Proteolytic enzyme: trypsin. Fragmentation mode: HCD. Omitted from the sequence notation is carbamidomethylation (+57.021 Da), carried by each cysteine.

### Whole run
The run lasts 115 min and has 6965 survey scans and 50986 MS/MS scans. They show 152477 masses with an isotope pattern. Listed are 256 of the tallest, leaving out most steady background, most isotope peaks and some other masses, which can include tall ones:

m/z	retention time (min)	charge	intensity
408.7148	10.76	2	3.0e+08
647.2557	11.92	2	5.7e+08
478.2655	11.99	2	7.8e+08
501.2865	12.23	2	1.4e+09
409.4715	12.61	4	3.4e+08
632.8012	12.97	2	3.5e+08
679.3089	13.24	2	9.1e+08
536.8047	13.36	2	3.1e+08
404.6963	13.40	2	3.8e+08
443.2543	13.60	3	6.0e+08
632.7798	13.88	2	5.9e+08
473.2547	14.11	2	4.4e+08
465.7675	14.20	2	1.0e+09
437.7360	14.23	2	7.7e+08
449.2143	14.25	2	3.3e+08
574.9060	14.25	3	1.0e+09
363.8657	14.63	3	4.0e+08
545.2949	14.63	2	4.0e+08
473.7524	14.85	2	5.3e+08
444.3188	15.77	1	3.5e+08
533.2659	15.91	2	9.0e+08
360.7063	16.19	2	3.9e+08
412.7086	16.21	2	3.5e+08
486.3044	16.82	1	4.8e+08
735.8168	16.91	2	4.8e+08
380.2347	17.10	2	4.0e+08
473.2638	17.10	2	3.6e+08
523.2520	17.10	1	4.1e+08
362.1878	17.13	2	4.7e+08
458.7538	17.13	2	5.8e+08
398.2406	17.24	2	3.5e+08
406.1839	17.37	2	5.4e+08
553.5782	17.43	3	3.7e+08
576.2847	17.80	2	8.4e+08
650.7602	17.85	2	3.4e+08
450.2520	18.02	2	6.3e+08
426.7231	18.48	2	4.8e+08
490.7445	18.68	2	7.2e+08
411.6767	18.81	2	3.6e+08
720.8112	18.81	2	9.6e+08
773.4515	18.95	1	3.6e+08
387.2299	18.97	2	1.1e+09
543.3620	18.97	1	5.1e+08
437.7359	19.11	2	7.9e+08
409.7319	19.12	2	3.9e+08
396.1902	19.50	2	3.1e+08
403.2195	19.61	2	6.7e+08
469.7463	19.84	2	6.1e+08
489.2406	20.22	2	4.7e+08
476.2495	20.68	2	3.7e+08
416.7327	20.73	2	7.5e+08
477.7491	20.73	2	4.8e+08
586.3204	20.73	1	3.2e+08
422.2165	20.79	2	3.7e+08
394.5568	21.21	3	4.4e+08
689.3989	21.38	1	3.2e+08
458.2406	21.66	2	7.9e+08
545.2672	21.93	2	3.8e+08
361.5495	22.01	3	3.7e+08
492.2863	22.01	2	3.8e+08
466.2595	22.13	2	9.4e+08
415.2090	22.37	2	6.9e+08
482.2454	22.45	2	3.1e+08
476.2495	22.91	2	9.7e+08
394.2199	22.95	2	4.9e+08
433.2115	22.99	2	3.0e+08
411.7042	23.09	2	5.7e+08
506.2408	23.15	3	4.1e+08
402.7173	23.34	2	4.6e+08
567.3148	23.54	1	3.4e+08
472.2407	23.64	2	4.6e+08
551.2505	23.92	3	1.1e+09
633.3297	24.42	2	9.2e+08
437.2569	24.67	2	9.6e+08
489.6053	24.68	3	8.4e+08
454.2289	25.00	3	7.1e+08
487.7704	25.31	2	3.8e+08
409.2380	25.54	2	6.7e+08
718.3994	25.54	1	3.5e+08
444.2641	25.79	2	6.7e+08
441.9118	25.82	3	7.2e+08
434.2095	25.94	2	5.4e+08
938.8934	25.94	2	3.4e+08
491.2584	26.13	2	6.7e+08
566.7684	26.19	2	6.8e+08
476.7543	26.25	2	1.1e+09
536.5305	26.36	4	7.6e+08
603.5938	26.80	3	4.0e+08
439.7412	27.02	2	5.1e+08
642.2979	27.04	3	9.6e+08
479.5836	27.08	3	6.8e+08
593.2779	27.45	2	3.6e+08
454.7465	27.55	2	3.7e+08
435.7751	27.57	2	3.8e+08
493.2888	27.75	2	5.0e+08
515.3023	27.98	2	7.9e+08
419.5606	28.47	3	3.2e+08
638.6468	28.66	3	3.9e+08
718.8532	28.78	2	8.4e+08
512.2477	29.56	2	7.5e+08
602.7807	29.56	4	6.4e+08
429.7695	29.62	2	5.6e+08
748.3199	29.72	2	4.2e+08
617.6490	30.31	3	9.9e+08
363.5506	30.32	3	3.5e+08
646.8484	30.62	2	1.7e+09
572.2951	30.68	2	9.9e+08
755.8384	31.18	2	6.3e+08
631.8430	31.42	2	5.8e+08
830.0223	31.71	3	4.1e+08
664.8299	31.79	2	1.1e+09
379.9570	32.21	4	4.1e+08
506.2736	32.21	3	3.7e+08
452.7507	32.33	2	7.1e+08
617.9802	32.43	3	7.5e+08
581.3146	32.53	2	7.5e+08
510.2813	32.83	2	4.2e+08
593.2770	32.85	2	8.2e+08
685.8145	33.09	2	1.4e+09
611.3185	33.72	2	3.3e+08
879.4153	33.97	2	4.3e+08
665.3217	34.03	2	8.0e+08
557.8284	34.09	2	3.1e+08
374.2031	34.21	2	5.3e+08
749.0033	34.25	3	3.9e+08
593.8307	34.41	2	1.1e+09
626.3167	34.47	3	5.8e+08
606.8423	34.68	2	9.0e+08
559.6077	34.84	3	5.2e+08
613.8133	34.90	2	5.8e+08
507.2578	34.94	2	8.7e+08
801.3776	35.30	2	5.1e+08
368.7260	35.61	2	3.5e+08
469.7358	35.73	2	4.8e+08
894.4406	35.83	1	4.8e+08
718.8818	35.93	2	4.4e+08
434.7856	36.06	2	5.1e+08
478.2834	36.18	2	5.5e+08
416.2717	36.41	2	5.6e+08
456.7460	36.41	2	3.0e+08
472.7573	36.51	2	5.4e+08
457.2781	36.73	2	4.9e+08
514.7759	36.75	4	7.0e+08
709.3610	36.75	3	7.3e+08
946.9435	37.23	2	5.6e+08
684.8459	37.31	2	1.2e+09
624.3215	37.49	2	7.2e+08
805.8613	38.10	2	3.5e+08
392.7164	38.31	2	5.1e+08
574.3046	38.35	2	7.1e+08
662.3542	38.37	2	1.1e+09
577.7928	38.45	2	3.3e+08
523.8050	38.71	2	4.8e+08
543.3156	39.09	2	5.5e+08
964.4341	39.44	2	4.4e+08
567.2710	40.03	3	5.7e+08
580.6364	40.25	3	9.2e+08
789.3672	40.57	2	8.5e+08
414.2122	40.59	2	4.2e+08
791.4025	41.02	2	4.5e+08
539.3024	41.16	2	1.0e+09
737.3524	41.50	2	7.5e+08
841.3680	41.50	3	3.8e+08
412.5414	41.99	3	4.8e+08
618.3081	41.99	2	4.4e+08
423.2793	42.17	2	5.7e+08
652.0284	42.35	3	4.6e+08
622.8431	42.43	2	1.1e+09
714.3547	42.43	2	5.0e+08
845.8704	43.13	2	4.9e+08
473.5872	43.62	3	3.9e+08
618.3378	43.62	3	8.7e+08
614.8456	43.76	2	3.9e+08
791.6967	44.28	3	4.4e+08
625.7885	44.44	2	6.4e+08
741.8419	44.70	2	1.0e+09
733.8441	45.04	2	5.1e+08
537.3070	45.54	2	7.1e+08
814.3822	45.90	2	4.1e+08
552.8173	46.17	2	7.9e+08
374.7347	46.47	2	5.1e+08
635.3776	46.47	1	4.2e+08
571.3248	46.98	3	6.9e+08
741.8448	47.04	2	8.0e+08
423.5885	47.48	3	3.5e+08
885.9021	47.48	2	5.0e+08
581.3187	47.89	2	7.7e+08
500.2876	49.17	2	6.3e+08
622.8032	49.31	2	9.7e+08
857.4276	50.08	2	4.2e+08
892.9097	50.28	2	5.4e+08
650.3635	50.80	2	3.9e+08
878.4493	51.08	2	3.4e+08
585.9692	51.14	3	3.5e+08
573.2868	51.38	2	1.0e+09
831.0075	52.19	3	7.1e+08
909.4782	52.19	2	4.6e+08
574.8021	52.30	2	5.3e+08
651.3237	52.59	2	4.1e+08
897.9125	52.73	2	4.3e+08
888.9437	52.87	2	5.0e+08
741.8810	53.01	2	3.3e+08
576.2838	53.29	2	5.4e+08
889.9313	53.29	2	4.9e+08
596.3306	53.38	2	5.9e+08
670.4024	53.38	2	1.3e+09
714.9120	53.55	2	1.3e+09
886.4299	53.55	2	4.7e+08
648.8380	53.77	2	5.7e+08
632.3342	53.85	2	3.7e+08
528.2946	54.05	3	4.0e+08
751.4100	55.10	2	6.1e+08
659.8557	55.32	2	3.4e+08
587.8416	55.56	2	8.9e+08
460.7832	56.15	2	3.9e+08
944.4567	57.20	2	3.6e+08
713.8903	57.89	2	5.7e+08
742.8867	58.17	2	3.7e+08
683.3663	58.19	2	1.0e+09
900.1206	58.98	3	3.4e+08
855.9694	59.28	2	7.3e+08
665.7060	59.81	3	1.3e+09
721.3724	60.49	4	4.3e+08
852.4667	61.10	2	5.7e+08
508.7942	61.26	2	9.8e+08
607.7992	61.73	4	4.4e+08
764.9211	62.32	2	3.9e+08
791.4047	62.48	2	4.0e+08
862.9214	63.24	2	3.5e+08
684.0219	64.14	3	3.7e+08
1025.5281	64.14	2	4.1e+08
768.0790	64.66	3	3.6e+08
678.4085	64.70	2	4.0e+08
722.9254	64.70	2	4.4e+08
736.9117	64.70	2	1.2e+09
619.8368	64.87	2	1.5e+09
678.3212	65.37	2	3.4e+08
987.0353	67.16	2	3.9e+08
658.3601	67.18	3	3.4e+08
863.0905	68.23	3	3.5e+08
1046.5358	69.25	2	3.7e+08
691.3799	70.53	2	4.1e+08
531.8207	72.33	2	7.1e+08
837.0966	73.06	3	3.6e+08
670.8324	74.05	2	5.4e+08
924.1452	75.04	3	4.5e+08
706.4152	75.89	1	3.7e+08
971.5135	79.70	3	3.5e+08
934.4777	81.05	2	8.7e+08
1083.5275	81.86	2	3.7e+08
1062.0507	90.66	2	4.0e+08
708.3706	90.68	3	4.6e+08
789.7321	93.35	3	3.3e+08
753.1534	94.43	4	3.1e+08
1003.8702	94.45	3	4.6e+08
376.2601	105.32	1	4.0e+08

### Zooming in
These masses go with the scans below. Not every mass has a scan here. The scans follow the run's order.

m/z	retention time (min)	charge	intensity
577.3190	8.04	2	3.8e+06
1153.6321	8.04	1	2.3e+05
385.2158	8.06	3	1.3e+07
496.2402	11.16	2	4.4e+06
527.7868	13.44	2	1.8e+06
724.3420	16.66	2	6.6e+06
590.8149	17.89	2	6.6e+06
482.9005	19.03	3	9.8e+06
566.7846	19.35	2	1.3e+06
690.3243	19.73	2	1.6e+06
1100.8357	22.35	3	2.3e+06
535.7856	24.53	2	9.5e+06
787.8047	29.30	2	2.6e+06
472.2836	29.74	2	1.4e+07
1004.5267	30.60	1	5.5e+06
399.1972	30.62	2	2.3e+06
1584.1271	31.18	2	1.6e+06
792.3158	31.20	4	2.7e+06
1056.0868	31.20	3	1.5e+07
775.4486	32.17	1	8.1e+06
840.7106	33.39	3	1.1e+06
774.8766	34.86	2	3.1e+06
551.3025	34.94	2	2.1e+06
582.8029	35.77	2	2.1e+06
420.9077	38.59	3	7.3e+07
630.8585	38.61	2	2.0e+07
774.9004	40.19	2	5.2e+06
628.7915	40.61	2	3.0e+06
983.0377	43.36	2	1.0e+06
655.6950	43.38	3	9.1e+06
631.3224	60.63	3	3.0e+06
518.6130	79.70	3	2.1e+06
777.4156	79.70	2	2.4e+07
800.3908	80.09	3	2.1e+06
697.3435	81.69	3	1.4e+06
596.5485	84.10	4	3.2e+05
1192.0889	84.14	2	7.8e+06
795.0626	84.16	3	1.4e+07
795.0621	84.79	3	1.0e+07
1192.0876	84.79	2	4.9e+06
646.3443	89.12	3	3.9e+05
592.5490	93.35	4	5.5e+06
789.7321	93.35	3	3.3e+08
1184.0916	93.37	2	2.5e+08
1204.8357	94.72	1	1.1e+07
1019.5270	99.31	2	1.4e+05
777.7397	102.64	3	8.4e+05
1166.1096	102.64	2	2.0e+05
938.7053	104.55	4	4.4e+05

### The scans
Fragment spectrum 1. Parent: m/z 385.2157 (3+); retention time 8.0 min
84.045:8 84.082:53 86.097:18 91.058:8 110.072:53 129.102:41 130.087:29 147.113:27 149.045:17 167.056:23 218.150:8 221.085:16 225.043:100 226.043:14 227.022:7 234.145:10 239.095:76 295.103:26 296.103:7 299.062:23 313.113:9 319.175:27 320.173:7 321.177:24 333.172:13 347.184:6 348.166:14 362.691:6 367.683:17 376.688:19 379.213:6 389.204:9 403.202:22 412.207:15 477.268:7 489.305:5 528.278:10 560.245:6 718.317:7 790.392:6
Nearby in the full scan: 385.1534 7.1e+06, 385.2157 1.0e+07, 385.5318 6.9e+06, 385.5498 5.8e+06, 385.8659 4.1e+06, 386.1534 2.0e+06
Best match: LREEHSALAK - confident, 99%
Peak labels:
- immonium H, 110.072
- immonium K-NH3, 84.082
- y(1)-H2O, 129.102
- y(1)-NH3, 130.087
- y(1), 147.113
- b(7)-H2O 2+, 403.202
- b(6) 2+, 376.688
- immonium L/I, 86.097
- b(6)-H2O 2+, 367.683
- b(7) 2+, 412.207
- b(5) 2+, 333.172
- b(4), 528.278
- immonium E-H2O, 84.045
- y(2), 218.150
- precursor-H2O 3+, 379.213
- y(5), 489.305

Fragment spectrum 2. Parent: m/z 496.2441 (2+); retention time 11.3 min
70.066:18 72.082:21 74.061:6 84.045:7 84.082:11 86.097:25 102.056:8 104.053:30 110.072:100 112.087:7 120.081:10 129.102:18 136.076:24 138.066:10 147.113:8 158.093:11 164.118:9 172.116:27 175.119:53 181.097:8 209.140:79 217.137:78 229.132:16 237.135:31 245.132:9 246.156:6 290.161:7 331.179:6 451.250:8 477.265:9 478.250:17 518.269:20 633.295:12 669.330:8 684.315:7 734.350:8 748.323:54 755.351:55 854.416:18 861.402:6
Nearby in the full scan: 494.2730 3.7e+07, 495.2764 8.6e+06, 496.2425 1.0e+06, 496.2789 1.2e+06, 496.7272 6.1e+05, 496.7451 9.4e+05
Best match: HVATFCTR - confident, 99%
Peak labels:
- immonium H, 110.072
- a(2), 209.140
- y(6), 755.351
- y(1), 175.119
- b(2), 237.135
- immonium V, 72.082
- y(7), 854.416
- y(1)-NH3, 158.093
- immonium F, 120.081
- b(3)-H2O, 290.161
- immonium R-NH3, 112.087
- y(5), 684.315
- immonium T, 74.061
Apparently also in the isolation window: MIDDSQAGR, 2+, precursor 496.73. Ions: b(2) 245.132, y(5) 518.269, y(6) 633.295, y(7) 748.323, y(8) 861.402

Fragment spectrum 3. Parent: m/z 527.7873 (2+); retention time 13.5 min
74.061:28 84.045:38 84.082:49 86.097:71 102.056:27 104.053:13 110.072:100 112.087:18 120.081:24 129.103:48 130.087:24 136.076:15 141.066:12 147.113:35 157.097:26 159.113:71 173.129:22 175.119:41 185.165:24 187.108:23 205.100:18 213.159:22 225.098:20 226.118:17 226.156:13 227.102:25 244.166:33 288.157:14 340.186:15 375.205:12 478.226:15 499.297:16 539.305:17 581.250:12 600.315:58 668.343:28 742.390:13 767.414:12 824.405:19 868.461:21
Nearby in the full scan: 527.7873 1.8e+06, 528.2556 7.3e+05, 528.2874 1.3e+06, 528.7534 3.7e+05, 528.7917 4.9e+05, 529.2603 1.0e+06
Best match: SVTVEHINR - confident, 99%
Peak labels:
- immonium H, 110.072
- immonium L/I, 86.097
- a(2), 159.113
- y(1), 175.119
- immonium E-H2O, 84.045
- immonium T, 74.061
- y(5), 668.343
- immonium E, 102.056
- b(2), 187.108
- y(7), 868.461
- immonium R-NH3, 112.087
- y(4), 539.305
- b(3), 288.157
- y(6), 767.414
- y(6)-H2O 2+, 375.205

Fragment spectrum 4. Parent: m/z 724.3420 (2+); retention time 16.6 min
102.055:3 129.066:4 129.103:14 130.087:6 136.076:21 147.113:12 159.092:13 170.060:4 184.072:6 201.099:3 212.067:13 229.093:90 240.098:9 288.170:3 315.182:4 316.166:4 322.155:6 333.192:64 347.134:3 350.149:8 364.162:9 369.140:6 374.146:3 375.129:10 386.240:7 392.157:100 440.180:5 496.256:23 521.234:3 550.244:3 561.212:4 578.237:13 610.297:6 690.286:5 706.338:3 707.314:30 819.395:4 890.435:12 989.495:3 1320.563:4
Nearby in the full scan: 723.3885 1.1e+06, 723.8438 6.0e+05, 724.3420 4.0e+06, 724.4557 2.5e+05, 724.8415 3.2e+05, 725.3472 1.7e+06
Best match: EQEAVANTVSQDR isolated at M+1 - likely, 65%; or KSEEGESWEPAAK - unlikely, 5%; or something unlisted - unlikely, 30%
Peak labels, assuming the first:
- y(8), 890.435
- b(2)-H2O, 240.098
- b(3)-H2O, 369.140
- b(4)-H2O, 440.180
- y(7), 819.395
- a(1), 102.055
- y(9), 989.495

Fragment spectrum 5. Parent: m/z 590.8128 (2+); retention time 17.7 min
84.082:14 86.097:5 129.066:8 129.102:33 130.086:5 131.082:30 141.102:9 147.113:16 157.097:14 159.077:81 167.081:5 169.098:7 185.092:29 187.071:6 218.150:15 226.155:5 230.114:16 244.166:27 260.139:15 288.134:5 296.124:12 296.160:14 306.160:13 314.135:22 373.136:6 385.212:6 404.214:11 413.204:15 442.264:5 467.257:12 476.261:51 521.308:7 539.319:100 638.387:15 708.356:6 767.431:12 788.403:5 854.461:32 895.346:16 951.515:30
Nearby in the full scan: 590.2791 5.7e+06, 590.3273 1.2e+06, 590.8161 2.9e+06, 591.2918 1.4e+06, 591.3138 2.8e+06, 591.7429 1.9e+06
Best match: SAAPSEVPPTPK - confident, 99%
Peak labels:
- y(5), 539.319
- b(2), 159.077
- y(9) 2+, 476.261
- y(1)-H2O, 129.102
- y(8), 854.461
- a(2), 131.082
- y(9), 951.515
- int PS, 185.092
- y(2), 244.166
- int PSE, 314.135
- b(3), 230.114
- y(1), 147.113
- int PSEV, 413.204
- y(6), 638.387
- int PPT, 296.160
- immonium K-NH3, 84.082
- int PS-CO, 157.097
- y(9)-H2O 2+, 467.257
- int PSE-H2O, 296.124
- y(7), 767.431
- int AP-CO, 141.102
- int AP, 169.098
- y(5)-H2O, 521.308
- int PS-H2O, 167.081
- y(2)-H2O, 226.155
- y(4), 442.264
- y(1)-NH3, 130.086

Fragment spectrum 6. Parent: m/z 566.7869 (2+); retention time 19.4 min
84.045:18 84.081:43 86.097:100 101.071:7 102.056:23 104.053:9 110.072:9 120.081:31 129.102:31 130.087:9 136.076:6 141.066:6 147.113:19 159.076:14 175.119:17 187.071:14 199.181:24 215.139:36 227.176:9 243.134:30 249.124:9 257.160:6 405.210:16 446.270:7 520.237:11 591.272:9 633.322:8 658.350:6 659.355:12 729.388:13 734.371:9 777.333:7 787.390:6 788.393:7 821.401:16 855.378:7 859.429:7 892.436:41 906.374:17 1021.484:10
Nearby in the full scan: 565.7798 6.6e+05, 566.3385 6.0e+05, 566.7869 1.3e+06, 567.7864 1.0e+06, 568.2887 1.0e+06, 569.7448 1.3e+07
Best match: KDEGIWEQK - possible, 60%; or something unlisted - possible, 40%
Peak labels:
- immonium L/I, 86.097
- immonium K-NH3, 84.081
- y(1)-H2O, 129.102
- immonium E, 102.056
- y(1), 147.113
- immonium E-H2O, 84.045
- y(1)-NH3, 130.087
- immonium Q, 101.071
- y(2)-H2O, 257.160
Apparently also in the isolation window: LEASTIDTER, 2+, precursor 567.79. Ions: y(1) 175.119, b(2) 243.134, y(3) 405.210, y(4) 520.237, y(5) 633.322, y(6) 734.371, y(7) 821.401, y(8) 892.436, y(9) 1021.484

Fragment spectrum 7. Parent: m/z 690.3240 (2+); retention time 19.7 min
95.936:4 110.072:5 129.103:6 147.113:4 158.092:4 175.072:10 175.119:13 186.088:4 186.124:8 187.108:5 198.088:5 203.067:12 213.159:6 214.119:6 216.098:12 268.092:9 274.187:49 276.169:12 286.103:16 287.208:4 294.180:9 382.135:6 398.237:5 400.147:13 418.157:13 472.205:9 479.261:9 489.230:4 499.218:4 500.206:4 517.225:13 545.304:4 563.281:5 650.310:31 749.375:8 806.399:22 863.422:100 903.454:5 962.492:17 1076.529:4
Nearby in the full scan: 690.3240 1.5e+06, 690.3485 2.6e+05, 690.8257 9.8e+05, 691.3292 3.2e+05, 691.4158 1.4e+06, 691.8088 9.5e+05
Best match: DSTNVGGVSSSDVR - confident, 99%
Peak labels:
- y(9), 863.422
- y(2), 274.187
- y(6), 650.310
- y(8), 806.399
- y(10), 962.492
- b(3)-H2O, 286.103
- b(4)-H2O, 400.147
- b(5), 517.225
- y(1), 175.119
- b(4), 418.157
- b(2), 203.067
- int TN, 216.098
- a(2), 175.072
- y(7), 749.375
- int NV-CO, 186.124
- int NV, 214.119
- y(5), 563.281
- int VS, 187.108
- int TN-H2O, 198.088
- y(11), 1076.529
- y(1)-NH3, 158.092
- a(5), 489.230
- b(5)-H2O, 499.218

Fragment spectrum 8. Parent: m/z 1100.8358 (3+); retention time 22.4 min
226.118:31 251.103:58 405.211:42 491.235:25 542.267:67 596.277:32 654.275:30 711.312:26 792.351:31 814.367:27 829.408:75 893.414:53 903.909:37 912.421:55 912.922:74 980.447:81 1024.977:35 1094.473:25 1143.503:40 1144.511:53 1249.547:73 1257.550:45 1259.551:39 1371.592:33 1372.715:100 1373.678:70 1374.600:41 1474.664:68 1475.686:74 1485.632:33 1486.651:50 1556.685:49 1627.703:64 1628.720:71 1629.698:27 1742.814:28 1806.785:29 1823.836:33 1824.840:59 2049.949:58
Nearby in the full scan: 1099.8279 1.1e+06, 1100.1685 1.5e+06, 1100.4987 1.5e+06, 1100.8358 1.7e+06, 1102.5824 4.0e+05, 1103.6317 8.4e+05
Best match: unknown

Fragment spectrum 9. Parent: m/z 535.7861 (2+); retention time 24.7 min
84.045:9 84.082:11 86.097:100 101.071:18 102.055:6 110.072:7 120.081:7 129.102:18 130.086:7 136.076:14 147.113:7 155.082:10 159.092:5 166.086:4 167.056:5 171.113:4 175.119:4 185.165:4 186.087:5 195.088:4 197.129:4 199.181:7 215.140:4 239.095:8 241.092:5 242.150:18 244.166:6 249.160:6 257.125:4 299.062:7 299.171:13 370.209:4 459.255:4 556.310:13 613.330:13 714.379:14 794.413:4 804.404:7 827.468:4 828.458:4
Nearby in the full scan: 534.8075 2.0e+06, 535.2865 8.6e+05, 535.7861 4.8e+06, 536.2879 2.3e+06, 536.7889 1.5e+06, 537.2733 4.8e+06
Best match: LYGHLDQPK - possible, 45%; or something unlisted - possible, 55%
Peak labels:
- immonium L/I, 86.097
- y(1)-H2O, 129.102
- immonium Q, 101.071
- immonium Y, 136.076
- immonium K-NH3, 84.082
- immonium Q-NH3, 84.045
- immonium H, 110.072
- y(1), 147.113
- y(1)-NH3, 130.086
- y(2), 244.166
- a(2), 249.160
- y(7), 794.413

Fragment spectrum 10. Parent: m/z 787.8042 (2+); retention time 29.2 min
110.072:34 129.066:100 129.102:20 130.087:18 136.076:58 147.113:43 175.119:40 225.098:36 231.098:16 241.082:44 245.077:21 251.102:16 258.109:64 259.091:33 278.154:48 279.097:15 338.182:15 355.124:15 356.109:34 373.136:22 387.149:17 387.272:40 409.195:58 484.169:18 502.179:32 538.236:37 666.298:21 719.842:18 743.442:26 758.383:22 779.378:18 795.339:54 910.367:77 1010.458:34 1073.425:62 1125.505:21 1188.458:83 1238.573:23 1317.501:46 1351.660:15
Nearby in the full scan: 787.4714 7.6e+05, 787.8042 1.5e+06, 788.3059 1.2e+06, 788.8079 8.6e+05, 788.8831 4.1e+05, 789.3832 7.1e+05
Best match: GAEEDYDEQEMMK - confident, 99%
Peak labels:
- b(2), 129.066
- y(9), 1188.458
- y(7), 910.367
- b(3), 258.109
- y(8), 1073.425
- immonium Y, 136.076
- y(3), 409.195
- y(6), 795.339
- y(2), 278.154
- y(10), 1317.501
- int EE-H2O, 241.082
- y(1), 147.113
- y(4), 538.236
- int EE, 259.091
- b(5), 502.179
- int DEQ, 373.136
- int ED, 245.077
- y(5), 666.298
- y(1)-H2O, 129.102
- b(5)-H2O, 484.169
- y(1)-NH3, 130.087
- b(4), 387.149
- int EE-CO, 231.098
- int DY-CO, 251.102
- int DY, 279.097
- int DEQ-H2O, 355.124

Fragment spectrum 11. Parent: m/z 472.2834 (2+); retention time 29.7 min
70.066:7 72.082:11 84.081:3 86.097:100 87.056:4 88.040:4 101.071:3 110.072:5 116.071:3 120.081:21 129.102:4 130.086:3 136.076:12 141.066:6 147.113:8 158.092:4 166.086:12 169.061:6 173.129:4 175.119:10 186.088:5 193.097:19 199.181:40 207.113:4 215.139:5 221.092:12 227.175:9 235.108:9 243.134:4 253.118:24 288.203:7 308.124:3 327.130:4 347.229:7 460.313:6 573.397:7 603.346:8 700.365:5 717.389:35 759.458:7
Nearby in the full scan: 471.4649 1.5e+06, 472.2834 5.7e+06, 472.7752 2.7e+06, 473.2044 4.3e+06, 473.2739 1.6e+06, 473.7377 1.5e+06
Best match: LINSVELR - probable, 95%
Peak labels:
- immonium L/I, 86.097
- a(2), 199.181
- y(6), 717.389
- immonium V, 72.082
- y(1), 175.119
- b(2), 227.175
- y(5), 603.346
- y(2), 288.203
- y(6)-NH3, 700.365
- int EL-CO, 215.139
- int EL, 243.134
- y(1)-NH3, 158.092
- immonium N, 87.056

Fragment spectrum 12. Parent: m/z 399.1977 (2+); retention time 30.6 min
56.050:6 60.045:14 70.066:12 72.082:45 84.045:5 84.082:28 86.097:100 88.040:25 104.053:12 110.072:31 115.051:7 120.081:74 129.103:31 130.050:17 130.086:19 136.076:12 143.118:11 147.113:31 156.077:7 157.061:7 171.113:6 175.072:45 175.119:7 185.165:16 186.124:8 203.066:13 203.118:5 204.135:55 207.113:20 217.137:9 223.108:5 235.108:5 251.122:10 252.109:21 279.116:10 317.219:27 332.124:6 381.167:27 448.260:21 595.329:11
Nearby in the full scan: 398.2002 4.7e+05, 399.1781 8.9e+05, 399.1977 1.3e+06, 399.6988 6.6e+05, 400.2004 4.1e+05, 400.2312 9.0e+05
Best match: DSFMIGK - confident, 99%
Peak labels:
- immonium L/I, 86.097
- immonium F, 120.081
- y(2), 204.135
- a(2), 175.072
- y(1)-H2O, 129.103
- y(1), 147.113
- immonium K-NH3, 84.082
- y(3), 317.219
- a(1), 88.040
- y(4), 448.260
- int SF-CO, 207.113
- y(1)-NH3, 130.086
- immonium S, 60.045
- b(2), 203.066
- immonium M, 104.053
- int IG-CO, 143.118
- y(5), 595.329
- int FM, 279.116
- int FM-CO, 251.122
- y(2)-H2O, 186.124
- b(3)-H2O, 332.124
- int IG, 171.113
- int SF, 235.108

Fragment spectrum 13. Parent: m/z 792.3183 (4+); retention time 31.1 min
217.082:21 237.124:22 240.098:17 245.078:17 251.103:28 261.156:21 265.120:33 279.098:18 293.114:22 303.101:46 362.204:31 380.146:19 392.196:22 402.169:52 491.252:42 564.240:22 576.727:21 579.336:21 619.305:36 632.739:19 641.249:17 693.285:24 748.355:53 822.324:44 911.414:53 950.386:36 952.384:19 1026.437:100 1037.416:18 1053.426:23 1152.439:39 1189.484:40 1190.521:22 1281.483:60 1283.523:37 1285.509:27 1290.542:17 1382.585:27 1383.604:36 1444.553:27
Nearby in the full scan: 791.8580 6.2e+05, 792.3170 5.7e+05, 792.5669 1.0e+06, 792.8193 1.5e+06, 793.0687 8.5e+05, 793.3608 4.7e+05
Best match: YERDEEQSDEYSSEETYDYEQENTK - confident, 99%
Peak labels:
- y(8), 1026.437
- b(10), 1281.483
- y(6), 748.355
- y(7), 911.414
- b(6), 822.324
- y(4), 491.252
- y(9), 1189.484
- b(9), 1152.439
- b(7), 950.386
- y(5), 619.305
- a(2), 265.120
- y(3), 362.204
- int YS, 251.103
- b(11), 1444.553
- b(5), 693.285
- b(2), 293.114
- y(4)-H2O 2+, 237.124
- b(4), 564.240
- int SE, 217.082
- b(9) 2+, 576.727
- int EYS, 380.146
- b(10)-NH3 2+, 632.739
- b(8), 1037.416
- int YD, 279.098
- int DE, 245.078
- b(10) 2+, 641.249
- y(10), 1290.542

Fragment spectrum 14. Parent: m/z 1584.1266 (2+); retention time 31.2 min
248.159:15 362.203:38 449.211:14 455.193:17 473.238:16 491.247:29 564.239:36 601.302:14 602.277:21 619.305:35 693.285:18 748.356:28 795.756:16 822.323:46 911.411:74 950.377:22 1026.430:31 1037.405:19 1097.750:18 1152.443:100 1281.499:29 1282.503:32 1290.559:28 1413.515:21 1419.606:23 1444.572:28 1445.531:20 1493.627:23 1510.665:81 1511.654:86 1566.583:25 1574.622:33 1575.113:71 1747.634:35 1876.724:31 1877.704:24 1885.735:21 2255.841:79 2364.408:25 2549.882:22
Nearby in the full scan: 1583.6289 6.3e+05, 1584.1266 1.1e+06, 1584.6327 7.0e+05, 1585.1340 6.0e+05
Best match: YERDEEQSDEYSSEETYDYEQENTK isolated at M+1 - confident, 99%
Peak labels:
- b(9), 1152.443
- b(18), 2255.841
- y(7), 911.411
- precursor-NH3 2+, 1575.113
- b(6), 822.323
- y(3), 362.203
- b(4), 564.239
- b(14), 1747.634
- y(5), 619.305
- precursor-H2O 2+, 1574.622
- b(10) isotope, 1282.503
- b(15), 1876.724
- y(8), 1026.430
- y(4), 491.247
- b(10), 1281.499
- b(11), 1444.572
- y(10), 1290.559
- y(6), 748.356
- y(11), 1419.606
- b(7), 950.377
- y(5)-NH3, 602.277
- y(15), 1885.735
- b(8), 1037.405
- b(5), 693.285
- y(4)-H2O, 473.238
- y(2), 248.159
- y(5)-H2O, 601.302
- b(3), 449.211

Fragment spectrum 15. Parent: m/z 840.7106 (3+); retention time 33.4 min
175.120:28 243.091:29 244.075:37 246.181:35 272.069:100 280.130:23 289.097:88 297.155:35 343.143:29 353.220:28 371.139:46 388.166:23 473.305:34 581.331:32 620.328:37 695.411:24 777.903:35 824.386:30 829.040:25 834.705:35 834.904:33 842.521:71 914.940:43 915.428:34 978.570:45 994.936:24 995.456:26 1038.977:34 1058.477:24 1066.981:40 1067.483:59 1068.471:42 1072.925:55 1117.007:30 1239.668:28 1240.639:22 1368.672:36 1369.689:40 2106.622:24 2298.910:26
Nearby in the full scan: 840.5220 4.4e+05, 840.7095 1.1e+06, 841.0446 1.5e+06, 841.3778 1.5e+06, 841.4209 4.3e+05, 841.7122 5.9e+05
Best match: QCVGSCCNSVETCHPGTINLVK - probable, 90%
Peak labels:
- b(2)-NH3, 272.069
- b(2), 289.097
- y(19) 2+ isotope, 1067.483
- b(19)-NH3 2+, 1072.925
- b(3)-NH3, 371.139
- y(9), 978.570
- y(16) 2+, 914.940
- y(19) 2+, 1066.981
- y(11) 2+, 620.328
- y(12), 1368.672
- y(2), 246.181
- precursor-H2O 3+, 834.705
- y(14) 2+, 777.903
- y(4), 473.305
- y(11), 1239.668
- y(19)-NH3 2+, 1058.477
- y(17) 2+, 994.936
- b(3), 388.166

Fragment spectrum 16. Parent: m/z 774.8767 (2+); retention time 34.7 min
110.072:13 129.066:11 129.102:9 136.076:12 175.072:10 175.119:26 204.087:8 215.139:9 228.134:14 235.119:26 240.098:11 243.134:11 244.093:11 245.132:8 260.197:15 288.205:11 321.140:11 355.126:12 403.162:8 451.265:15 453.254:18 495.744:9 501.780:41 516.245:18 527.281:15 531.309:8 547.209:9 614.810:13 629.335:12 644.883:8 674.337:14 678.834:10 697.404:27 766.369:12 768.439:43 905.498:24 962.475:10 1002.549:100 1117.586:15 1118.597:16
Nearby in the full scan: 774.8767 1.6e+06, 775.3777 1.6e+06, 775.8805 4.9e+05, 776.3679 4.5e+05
Best match: SSEQDPHAFVYIR - confident, 99%
Peak labels:
- y(8), 1002.549
- y(6), 768.439
- y(8) 2+, 501.780
- y(5), 697.404
- y(1), 175.119
- int PH, 235.119
- y(7), 905.498
- y(7) 2+, 453.254
- y(9) isotope, 1118.597
- y(9), 1117.586
- y(3), 451.265
- immonium H, 110.072
- y(10)-NH3 2+, 614.810
- immonium Y, 136.076
- precursor-NH3 2+, 766.369
- y(2), 288.205
- int QD, 244.093
- b(2), 175.072
- y(11)-H2O 2+, 678.834
- b(5), 547.209

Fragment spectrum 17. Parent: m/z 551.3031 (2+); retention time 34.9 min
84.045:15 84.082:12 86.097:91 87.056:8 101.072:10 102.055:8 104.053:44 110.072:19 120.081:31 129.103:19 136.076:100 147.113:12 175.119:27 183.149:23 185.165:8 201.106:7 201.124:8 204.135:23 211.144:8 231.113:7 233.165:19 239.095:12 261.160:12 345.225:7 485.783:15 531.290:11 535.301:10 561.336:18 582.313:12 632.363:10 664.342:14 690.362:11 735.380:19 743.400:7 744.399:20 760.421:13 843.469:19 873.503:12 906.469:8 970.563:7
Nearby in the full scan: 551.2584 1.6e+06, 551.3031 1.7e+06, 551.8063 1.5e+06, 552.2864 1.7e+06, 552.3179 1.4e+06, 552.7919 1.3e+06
Best match: MPIQTDLVGK - confident, 99%
Peak labels:
- immonium L/I, 86.097
- immonium M, 104.053
- y(2), 204.135
- y(1)-H2O, 129.103
- y(9) 2+, 485.783
- immonium Q-NH3, 84.045
- y(7), 760.421
- y(1), 147.113
- immonium K-NH3, 84.082
- y(8), 873.503
- immonium Q, 101.072
- y(6), 632.363
- a(2), 201.106
- y(9), 970.563
- y(7)-NH3, 743.400

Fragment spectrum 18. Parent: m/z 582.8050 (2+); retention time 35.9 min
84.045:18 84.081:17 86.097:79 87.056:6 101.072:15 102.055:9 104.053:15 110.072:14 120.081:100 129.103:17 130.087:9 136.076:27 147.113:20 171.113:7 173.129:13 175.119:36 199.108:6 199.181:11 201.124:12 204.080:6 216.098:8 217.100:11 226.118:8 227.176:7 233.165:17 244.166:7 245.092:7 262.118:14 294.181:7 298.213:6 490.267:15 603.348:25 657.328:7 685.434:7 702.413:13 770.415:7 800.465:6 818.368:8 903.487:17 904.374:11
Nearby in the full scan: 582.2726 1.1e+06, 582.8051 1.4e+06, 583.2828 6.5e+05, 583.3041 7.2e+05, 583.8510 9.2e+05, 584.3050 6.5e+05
Best match: FNNSVISIDR - confident, 99%
Peak labels:
- immonium F, 120.081
- immonium L/I, 86.097
- y(1), 175.119
- y(5), 603.348
- y(8), 903.487
- y(4), 490.267
- b(2), 262.118
- int IS-CO, 173.129
- y(6), 702.413
- int IS, 201.124
- b(2)-NH3, 245.092
- b(6)-H2O, 657.328
- immonium N, 87.056

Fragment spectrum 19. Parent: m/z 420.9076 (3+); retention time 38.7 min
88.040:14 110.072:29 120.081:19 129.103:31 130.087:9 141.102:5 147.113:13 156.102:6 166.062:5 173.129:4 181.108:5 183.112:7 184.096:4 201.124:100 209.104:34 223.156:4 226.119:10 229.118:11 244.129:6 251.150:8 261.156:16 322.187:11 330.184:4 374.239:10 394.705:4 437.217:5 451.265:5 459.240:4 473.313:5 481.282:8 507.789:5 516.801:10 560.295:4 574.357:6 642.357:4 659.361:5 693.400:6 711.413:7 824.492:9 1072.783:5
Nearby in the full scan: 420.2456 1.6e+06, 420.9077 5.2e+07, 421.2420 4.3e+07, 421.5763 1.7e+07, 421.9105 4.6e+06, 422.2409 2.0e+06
Best match: DLAHIHTVINK - confident, 99%
Peak labels:
- a(2), 201.124
- int AH, 209.104
- y(1)-H2O, 129.103
- immonium H, 110.072
- y(2), 261.156
- a(1), 88.040
- y(1), 147.113
- int LAH, 322.187
- b(2), 229.118
- y(3), 374.239
- y(9) 2+, 516.801
- y(1)-NH3, 130.087
- y(7), 824.492
- y(8) 2+, 481.282
- int HI, 251.150
- y(6), 711.413
- y(2)-NH3, 244.129
- y(5), 574.357
- y(6)-H2O, 693.400
- int IHTV, 451.265
- int AH-CO, 181.108
- y(4), 473.313
- b(4), 437.217
- y(9)-H2O 2+, 507.789
- int HI-CO, 223.156
- b(7) 2+, 394.705

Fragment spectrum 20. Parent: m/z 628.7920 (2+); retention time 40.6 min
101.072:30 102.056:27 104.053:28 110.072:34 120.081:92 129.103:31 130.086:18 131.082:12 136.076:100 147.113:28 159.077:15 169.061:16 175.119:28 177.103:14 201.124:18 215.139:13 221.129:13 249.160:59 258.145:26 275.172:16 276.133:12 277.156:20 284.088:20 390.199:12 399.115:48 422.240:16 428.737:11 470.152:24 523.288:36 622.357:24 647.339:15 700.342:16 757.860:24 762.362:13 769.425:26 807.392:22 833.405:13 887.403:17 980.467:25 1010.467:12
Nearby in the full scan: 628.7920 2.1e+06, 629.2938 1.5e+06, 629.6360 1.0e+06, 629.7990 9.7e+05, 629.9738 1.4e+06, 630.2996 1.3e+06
Best match: EGDDAFVTFQK - confident, 99%
Peak labels:
- immonium F, 120.081
- b(4)-H2O, 399.115
- y(4), 523.288
- y(1)-H2O, 129.103
- immonium Q, 101.072
- y(1), 147.113
- a(1), 102.056
- y(2)-NH3, 258.145
- y(6), 769.425
- y(5), 622.357
- b(5)-H2O, 470.152
- b(3)-H2O, 284.088
- int VT, 201.124
- y(1)-NH3, 130.086
- y(2), 275.172
- b(2)-H2O, 169.061
- y(3), 422.240
- a(2), 159.077
- int FQ, 276.133

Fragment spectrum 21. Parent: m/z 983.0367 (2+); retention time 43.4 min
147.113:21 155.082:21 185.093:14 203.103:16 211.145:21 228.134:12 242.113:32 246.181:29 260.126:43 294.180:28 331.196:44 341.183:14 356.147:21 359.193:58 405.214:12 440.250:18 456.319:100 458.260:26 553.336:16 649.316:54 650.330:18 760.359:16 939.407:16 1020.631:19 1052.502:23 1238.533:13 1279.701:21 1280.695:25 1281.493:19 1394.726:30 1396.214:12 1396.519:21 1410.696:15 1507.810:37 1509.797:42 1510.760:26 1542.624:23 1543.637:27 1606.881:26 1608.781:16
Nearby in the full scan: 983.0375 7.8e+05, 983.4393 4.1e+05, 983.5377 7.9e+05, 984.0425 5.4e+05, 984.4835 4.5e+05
Best match: TTGVVLDSGDGVTHAVPIVK - confident, 99%
Peak labels:
- y(4), 456.319
- b(4), 359.193
- a(4), 331.196
- b(3), 260.126
- y(15), 1507.810
- b(3)-H2O, 242.113
- y(14), 1394.726
- y(2), 246.181
- b(5), 458.260
- y(16), 1606.881
- y(13) isotope, 1280.695
- int PI, 211.145
- y(13), 1279.701
- y(1), 147.113
- b(5)-H2O, 440.250
- b(6)-H2O, 553.336
- b(2), 203.103
- b(15), 1410.696
- b(2)-H2O, 185.093
- b(4)-H2O, 341.183

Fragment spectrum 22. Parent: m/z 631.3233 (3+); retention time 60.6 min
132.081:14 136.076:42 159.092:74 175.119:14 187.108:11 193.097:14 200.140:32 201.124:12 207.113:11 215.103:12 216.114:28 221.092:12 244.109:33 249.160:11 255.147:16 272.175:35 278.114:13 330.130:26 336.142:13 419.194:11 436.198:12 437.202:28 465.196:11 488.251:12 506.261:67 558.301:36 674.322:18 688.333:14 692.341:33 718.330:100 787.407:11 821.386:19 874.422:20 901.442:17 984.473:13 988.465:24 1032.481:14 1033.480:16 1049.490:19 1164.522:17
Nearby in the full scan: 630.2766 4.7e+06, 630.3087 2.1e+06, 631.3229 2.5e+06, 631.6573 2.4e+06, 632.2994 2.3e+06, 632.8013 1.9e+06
Best match: WLTYGAIVNGVCGQTPR - probable, 90%
Peak labels:
- y(6), 718.330
- immonium W, 159.092
- immonium Y, 136.076
- y(5), 558.301
- y(2), 272.175
- b(6), 692.341
- y(9), 988.465
- y(8), 874.422
- y(2)-NH3, 255.147
- y(1), 175.119
- int YG-CO, 193.097
- int YG, 221.092

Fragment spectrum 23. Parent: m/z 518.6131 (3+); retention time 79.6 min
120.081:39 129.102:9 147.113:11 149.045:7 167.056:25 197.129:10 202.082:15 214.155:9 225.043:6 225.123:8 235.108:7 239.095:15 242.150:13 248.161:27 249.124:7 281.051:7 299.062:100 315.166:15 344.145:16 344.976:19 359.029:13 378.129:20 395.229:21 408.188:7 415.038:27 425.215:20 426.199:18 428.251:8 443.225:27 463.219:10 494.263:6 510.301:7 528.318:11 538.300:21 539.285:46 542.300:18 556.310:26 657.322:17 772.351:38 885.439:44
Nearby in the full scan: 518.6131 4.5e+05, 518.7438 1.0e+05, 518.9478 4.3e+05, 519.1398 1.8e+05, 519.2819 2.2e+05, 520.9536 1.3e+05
Best match: QLSNLLLDDFFTK - confident, 99%
Peak labels:
- b(5)-NH3, 539.285
- y(7), 885.439
- immonium F, 120.081
- y(6), 772.351
- y(2), 248.161
- b(4), 443.225
- b(5), 556.310
- b(5)-H2O, 538.300
- y(3), 395.229
- b(4)-H2O, 425.215
- int DDF, 378.129
- y(4), 542.300
- b(4)-NH3, 426.199
- y(5), 657.322
- int LDD, 344.145
- int SN, 202.082
- int LSN, 315.166
- b(2), 242.150
- y(1), 147.113
- a(5), 528.318
- a(2), 214.155
- y(1)-H2O, 129.102
- b(2)-NH3, 225.123
- int LSNL, 428.251
- int FT, 249.124

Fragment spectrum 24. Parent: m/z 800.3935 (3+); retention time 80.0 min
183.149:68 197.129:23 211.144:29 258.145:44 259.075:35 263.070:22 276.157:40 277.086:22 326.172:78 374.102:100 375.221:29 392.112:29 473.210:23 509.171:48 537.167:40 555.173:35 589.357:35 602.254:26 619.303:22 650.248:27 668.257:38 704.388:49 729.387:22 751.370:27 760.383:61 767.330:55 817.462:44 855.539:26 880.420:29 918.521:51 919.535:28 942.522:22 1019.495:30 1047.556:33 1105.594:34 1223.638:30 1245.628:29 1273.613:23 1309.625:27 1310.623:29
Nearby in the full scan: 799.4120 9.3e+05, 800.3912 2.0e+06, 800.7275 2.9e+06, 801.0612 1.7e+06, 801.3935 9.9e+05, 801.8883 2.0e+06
Best match: EM(ox)DYIVLPIDM(ox)ETIDTLVEK - confident, 99%
Peak labels:
- b(3)-H2O, 374.102
- int PID, 326.172
- int LP-CO, 183.149
- y(13) 2+, 760.383
- b(6), 767.330
- y(8), 918.521
- y(6), 704.388
- y(2)-H2O, 258.145
- y(7), 817.462
- b(4)-H2O, 537.167
- y(2), 276.157
- b(5), 668.257
- b(2)-H2O, 259.075
- b(4), 555.173
- y(5), 589.357
- y(9), 1047.556
- int LP, 211.144
- b(7), 880.420
- y(11)-CH4SO, 1245.628
- y(11) isotope, 1310.623
- b(3), 392.112
- y(3), 375.221
- y(11), 1309.625
- y(13)-H2O 2+, 751.370
- b(5)-H2O, 650.248
- int PIDM(ox)E, 602.254
- int PIDM(ox), 473.210
- b(2), 277.086
- int M(ox)D, 263.070

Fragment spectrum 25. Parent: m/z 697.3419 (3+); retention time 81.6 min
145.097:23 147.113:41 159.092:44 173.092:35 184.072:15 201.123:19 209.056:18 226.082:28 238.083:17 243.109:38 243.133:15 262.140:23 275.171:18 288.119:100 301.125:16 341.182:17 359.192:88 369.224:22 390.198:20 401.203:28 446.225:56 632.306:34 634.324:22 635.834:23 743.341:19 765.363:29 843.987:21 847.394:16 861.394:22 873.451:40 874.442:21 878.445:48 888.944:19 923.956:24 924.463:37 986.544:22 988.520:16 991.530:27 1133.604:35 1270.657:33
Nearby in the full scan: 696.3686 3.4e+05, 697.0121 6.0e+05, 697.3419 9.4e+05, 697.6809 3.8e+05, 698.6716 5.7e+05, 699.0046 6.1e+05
Best match: NQADN(deam)IYHFLLQWSPDK - probable, 85%; or NQADNIYHFLLQWSPDK isolated at M+1 - unlikely, 10%
Peak labels, assuming the first:
- y(3), 359.192
- y(4), 446.225
- immonium W, 159.092
- y(1), 147.113
- y(7), 873.451
- b(2), 243.109
- y(15) 2+, 924.463
- y(9), 1133.604
- y(5), 632.306
- y(10), 1270.657
- b(2)-NH3, 226.082
- y(2), 262.140
- y(10) 2+, 635.834
- y(8), 986.544
- y(14) 2+, 888.944
- y(6)-NH3, 743.341
- y(3)-H2O, 341.182

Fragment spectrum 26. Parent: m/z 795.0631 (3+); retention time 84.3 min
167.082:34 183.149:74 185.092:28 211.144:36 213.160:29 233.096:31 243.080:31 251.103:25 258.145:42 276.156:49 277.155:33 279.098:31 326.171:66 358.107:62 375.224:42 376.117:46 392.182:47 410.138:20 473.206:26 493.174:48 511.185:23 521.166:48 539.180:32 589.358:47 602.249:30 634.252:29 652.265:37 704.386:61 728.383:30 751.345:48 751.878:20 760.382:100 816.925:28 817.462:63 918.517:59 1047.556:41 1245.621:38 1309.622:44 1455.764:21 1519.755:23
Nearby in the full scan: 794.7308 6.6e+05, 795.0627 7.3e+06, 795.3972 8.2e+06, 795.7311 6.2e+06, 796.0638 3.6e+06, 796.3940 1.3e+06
Compared with scan 24, this peptide measures about 15.99 Da lighter. Recurring here: scan 24's y(3), y(5), y(6), y(7), y(8), y(9), y(11) and y(13) 2+. Moved by the same mass: that scan's b(3) to 376.117, b(4) to 539.180, b(5) to 652.265.
Best match: EMDYIVLPIDM(ox)ETIDTLVEK - confident, 99%
Peak labels:
- y(13) 2+, 760.382
- int LP-CO, 183.149
- int PID, 326.171
- y(7), 817.462
- b(3)-H2O, 358.107
- y(6), 704.386
- y(8), 918.517
- y(2), 276.156
- b(4)-H2O, 521.166
- int DYI, 392.182
- y(5), 589.358
- b(3), 376.117
- y(11), 1309.622
- y(3), 375.224
- y(2)-H2O, 258.145
- y(9), 1047.556
- y(11)-CH4SO, 1245.621
- b(5), 652.265
- int LP, 211.144
- int YI, 277.155
- b(4), 539.180
- int DY, 279.098
- b(2)-H2O, 243.080
- a(2), 233.096
- int PIDM(ox)E, 602.249
- y(13)-CH4SO 2+, 728.383
- b(5)-H2O, 634.252
- int IV, 213.160
- y(14) 2+, 816.925
- int PIDM(ox), 473.206
- int DY-CO, 251.103
- a(4), 511.185
- y(13), 1519.755
- y(13)-CH4SO, 1455.764
- int MDY, 410.138
- y(13)-NH3 2+, 751.878

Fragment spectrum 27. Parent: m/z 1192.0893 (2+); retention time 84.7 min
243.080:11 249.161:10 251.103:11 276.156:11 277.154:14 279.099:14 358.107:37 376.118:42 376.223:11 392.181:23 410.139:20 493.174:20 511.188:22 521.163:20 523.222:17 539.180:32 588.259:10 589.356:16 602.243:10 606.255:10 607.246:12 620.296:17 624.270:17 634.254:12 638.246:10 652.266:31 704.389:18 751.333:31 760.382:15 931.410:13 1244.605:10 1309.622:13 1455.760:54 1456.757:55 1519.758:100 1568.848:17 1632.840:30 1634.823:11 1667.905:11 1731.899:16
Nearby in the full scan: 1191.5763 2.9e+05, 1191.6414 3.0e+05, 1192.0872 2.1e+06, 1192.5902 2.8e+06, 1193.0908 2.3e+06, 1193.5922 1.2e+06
The same neutral mass as scan 26, at another charge and at about the same time. The peaks in common include scan 26's b(4), b(5), y(2), y(5), y(6), y(11), y(13) and y(13) 2+.
Best match: EMDYIVLPIDM(ox)ETIDTLVEK - probable, 90%
Peak labels:
- y(13), 1519.758
- y(13)-CH4SO isotope, 1456.757
- y(13)-CH4SO, 1455.760
- b(3), 376.118
- b(3)-H2O, 358.107
- b(4), 539.180
- b(6), 751.333
- b(5), 652.266
- y(14), 1632.840
- int DYI, 392.181
- a(4), 511.188
- int MDY, 410.139
- y(6), 704.389
- int MDYI, 523.222
- y(14)-CH4SO, 1568.848
- a(5), 624.270
- y(15), 1731.899
- y(5), 589.356
- y(13) 2+, 760.382
- int YI, 277.154
- int DY, 279.099
- y(11), 1309.622
- b(5)-H2O, 634.254
- int DY-CO, 251.103
- y(2), 276.156
- int YIV, 376.223
- b(2)-H2O, 243.080
- y(15)-CH4SO, 1667.905
- int YI-CO, 249.161

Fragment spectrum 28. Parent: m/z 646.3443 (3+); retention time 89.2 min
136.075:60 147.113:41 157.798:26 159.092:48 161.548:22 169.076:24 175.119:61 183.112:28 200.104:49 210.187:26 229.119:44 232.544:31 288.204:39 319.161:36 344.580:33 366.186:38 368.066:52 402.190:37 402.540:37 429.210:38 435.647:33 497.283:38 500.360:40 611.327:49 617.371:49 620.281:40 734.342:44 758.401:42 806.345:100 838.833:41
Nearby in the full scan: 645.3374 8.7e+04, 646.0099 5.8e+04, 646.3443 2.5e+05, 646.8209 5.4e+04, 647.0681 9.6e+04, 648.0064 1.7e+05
Best match: unassigned

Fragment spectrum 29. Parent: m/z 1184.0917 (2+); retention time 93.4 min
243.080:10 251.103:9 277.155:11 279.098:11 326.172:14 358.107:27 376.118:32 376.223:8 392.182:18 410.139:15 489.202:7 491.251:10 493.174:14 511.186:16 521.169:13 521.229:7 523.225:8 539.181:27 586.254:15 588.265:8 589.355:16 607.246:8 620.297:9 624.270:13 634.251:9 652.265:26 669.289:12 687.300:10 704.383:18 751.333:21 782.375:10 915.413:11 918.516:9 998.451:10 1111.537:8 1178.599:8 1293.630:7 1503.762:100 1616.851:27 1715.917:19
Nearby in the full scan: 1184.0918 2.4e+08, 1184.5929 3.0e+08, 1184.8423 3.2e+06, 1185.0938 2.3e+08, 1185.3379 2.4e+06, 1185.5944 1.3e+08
Compared with scan 27, this peptide measures about 16.00 Da lighter. Recurring here: that scan's b(3), b(4), b(5), b(6), y(5) and y(6). Moved by the same mass: scan 27's y(11) to 1293.630, y(13) to 1503.762, y(14) to 1616.851, y(15) to 1715.917.
Best match: EMDYIVLPIDMETIDTLVEK - confident, 99%
Peak labels:
- y(13), 1503.762
- b(3), 376.118
- b(3)-H2O, 358.107
- y(14), 1616.851
- b(4), 539.181
- b(5), 652.265
- b(6), 751.333
- y(15), 1715.917
- int DYI, 392.182
- y(6), 704.383
- a(4), 511.186
- y(5), 589.355
- int PIDME, 586.254
- int MDY, 410.139
- int PID, 326.172
- a(5), 624.270
- b(4)-H2O, 521.169
- int DY, 279.098
- int YI, 277.155
- b(2)-H2O, 243.080
- int DYIV, 491.251
- int PIDMET, 687.300
- b(5)-H2O, 634.251
- int DY-CO, 251.103
- y(8), 918.516
- int MDYI, 523.225
- int YIV, 376.223
- y(10), 1178.599
- int IDME, 489.202
- y(11), 1293.630

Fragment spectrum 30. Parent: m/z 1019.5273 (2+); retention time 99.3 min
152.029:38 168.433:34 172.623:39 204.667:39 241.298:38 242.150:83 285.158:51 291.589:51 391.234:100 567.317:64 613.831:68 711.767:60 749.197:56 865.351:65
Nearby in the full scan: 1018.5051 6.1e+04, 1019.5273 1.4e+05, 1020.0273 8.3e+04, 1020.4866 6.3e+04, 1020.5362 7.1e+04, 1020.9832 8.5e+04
Best match: no reliable match

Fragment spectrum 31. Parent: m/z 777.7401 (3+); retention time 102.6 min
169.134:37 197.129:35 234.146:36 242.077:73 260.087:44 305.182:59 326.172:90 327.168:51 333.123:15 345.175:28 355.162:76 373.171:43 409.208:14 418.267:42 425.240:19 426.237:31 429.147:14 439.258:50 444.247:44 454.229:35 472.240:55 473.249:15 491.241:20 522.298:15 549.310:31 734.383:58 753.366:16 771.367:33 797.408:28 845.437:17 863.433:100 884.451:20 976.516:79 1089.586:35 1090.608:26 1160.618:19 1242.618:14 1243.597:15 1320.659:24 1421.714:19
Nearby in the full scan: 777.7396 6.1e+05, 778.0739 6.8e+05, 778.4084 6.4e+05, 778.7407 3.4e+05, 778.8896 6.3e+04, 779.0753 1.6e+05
Best match: N(deam)GSIVPVEITCALLENAMIASK - probable, 95%
Peak labels:
- y(8), 863.433
- int PVE, 326.172
- y(9), 976.516
- b(4)-H2O, 355.162
- b(3)-H2O, 242.077
- y(3), 305.182
- y(7), 734.383
- b(5), 472.240
- int PVEI, 439.258
- a(5), 444.247
- b(3), 260.087
- b(4), 373.171
- y(4), 418.267
- int VP-CO, 169.134
- y(2), 234.146
- y(10), 1089.586
- b(5)-H2O, 454.229
- int VP, 197.129
- y(5), 549.310
- a(4), 345.175
- b(8), 797.408
- y(12), 1320.659
- y(13), 1421.714
- int VPVE, 425.240
- y(11), 1160.618
- int TCA, 333.123
- b(12), 1242.618

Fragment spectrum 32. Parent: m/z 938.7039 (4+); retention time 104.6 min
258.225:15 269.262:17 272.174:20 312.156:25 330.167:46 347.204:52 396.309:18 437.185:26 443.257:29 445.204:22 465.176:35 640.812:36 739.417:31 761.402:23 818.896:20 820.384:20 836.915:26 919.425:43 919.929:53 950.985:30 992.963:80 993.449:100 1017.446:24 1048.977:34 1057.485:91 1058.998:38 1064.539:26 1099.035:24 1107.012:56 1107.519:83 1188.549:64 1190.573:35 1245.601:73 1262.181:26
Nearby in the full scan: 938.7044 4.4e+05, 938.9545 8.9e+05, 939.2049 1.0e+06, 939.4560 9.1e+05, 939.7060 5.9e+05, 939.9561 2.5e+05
Best match: LDTLLSQDFETIYVEFSNNIERPLCEYDTAR - probable, 90%
Peak labels:
- y(17) 2+, 1057.485
- y(18) 2+ isotope, 1107.519
- y(16) 2+, 992.963
- b(11)-H2O, 1245.601
- y(19) 2+, 1188.549
- y(18) 2+, 1107.012
- y(15) 2+ isotope, 919.929
- y(3), 347.204
- b(3), 330.167
- y(15) 2+, 919.425
- y(10) 2+, 640.812
- y(17)-NH3 2+, 1048.977
- b(4), 443.257
- b(3)-H2O, 312.156
- y(4)-NH3, 445.204
- y(13) 2+, 818.896

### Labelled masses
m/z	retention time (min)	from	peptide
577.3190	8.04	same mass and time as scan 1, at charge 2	LREEHSALAK
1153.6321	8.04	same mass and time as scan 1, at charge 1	LREEHSALAK
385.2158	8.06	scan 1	LREEHSALAK
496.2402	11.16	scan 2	HVATFCTR
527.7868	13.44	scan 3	SVTVEHINR
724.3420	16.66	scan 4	EQEAVANTVSQDR isolated at M+1 (uncertain)
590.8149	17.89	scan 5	SAAPSEVPPTPK
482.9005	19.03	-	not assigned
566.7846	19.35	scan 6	KDEGIWEQK (uncertain)
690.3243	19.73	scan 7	DSTNVGGVSSSDVR
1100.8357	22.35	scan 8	not assigned
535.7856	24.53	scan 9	LYGHLDQPK (only a guess)
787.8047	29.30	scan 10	GAEEDYDEQEMMK
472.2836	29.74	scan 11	LINSVELR
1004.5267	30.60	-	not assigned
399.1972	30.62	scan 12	DSFMIGK
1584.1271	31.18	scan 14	YERDEEQSDEYSSEETYDYEQENTK isolated at M+1
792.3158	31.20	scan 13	YERDEEQSDEYSSEETYDYEQENTK
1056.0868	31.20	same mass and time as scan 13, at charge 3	YERDEEQSDEYSSEETYDYEQENTK
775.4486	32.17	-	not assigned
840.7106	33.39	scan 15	QCVGSCCNSVETCHPGTINLVK
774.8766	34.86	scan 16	SSEQDPHAFVYIR
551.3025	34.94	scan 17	MPIQTDLVGK
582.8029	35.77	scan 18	FNNSVISIDR
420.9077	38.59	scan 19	DLAHIHTVINK
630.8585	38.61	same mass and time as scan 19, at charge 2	DLAHIHTVINK
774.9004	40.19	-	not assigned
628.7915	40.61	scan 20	EGDDAFVTFQK
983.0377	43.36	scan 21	TTGVVLDSGDGVTHAVPIVK
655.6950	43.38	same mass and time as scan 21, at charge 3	TTGVVLDSGDGVTHAVPIVK
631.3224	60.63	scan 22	WLTYGAIVNGVCGQTPR
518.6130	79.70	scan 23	QLSNLLLDDFFTK
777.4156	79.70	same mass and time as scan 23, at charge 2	QLSNLLLDDFFTK
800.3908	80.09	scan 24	EM(ox)DYIVLPIDM(ox)ETIDTLVEK
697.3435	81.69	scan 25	NQADN(deam)IYHFLLQWSPDK
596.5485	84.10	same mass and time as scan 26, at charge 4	EMDYIVLPIDM(ox)ETIDTLVEK
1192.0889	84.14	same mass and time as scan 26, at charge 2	EMDYIVLPIDM(ox)ETIDTLVEK
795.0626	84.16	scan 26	EMDYIVLPIDM(ox)ETIDTLVEK
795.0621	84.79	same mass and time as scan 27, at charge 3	EMDYIVLPIDM(ox)ETIDTLVEK
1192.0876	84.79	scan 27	EMDYIVLPIDM(ox)ETIDTLVEK
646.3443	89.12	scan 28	not assigned
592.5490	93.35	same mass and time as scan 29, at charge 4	EMDYIVLPIDMETIDTLVEK
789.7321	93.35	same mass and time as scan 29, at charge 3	EMDYIVLPIDMETIDTLVEK
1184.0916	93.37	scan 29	EMDYIVLPIDMETIDTLVEK
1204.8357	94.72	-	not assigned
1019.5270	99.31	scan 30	not assigned
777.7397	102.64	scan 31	N(deam)GSIVPVEITCALLENAMIASK
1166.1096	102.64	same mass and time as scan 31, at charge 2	N(deam)GSIVPVEITCALLENAMIASK
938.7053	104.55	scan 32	LDTLLSQDFETIYVEFSNNIERPLCEYDTAR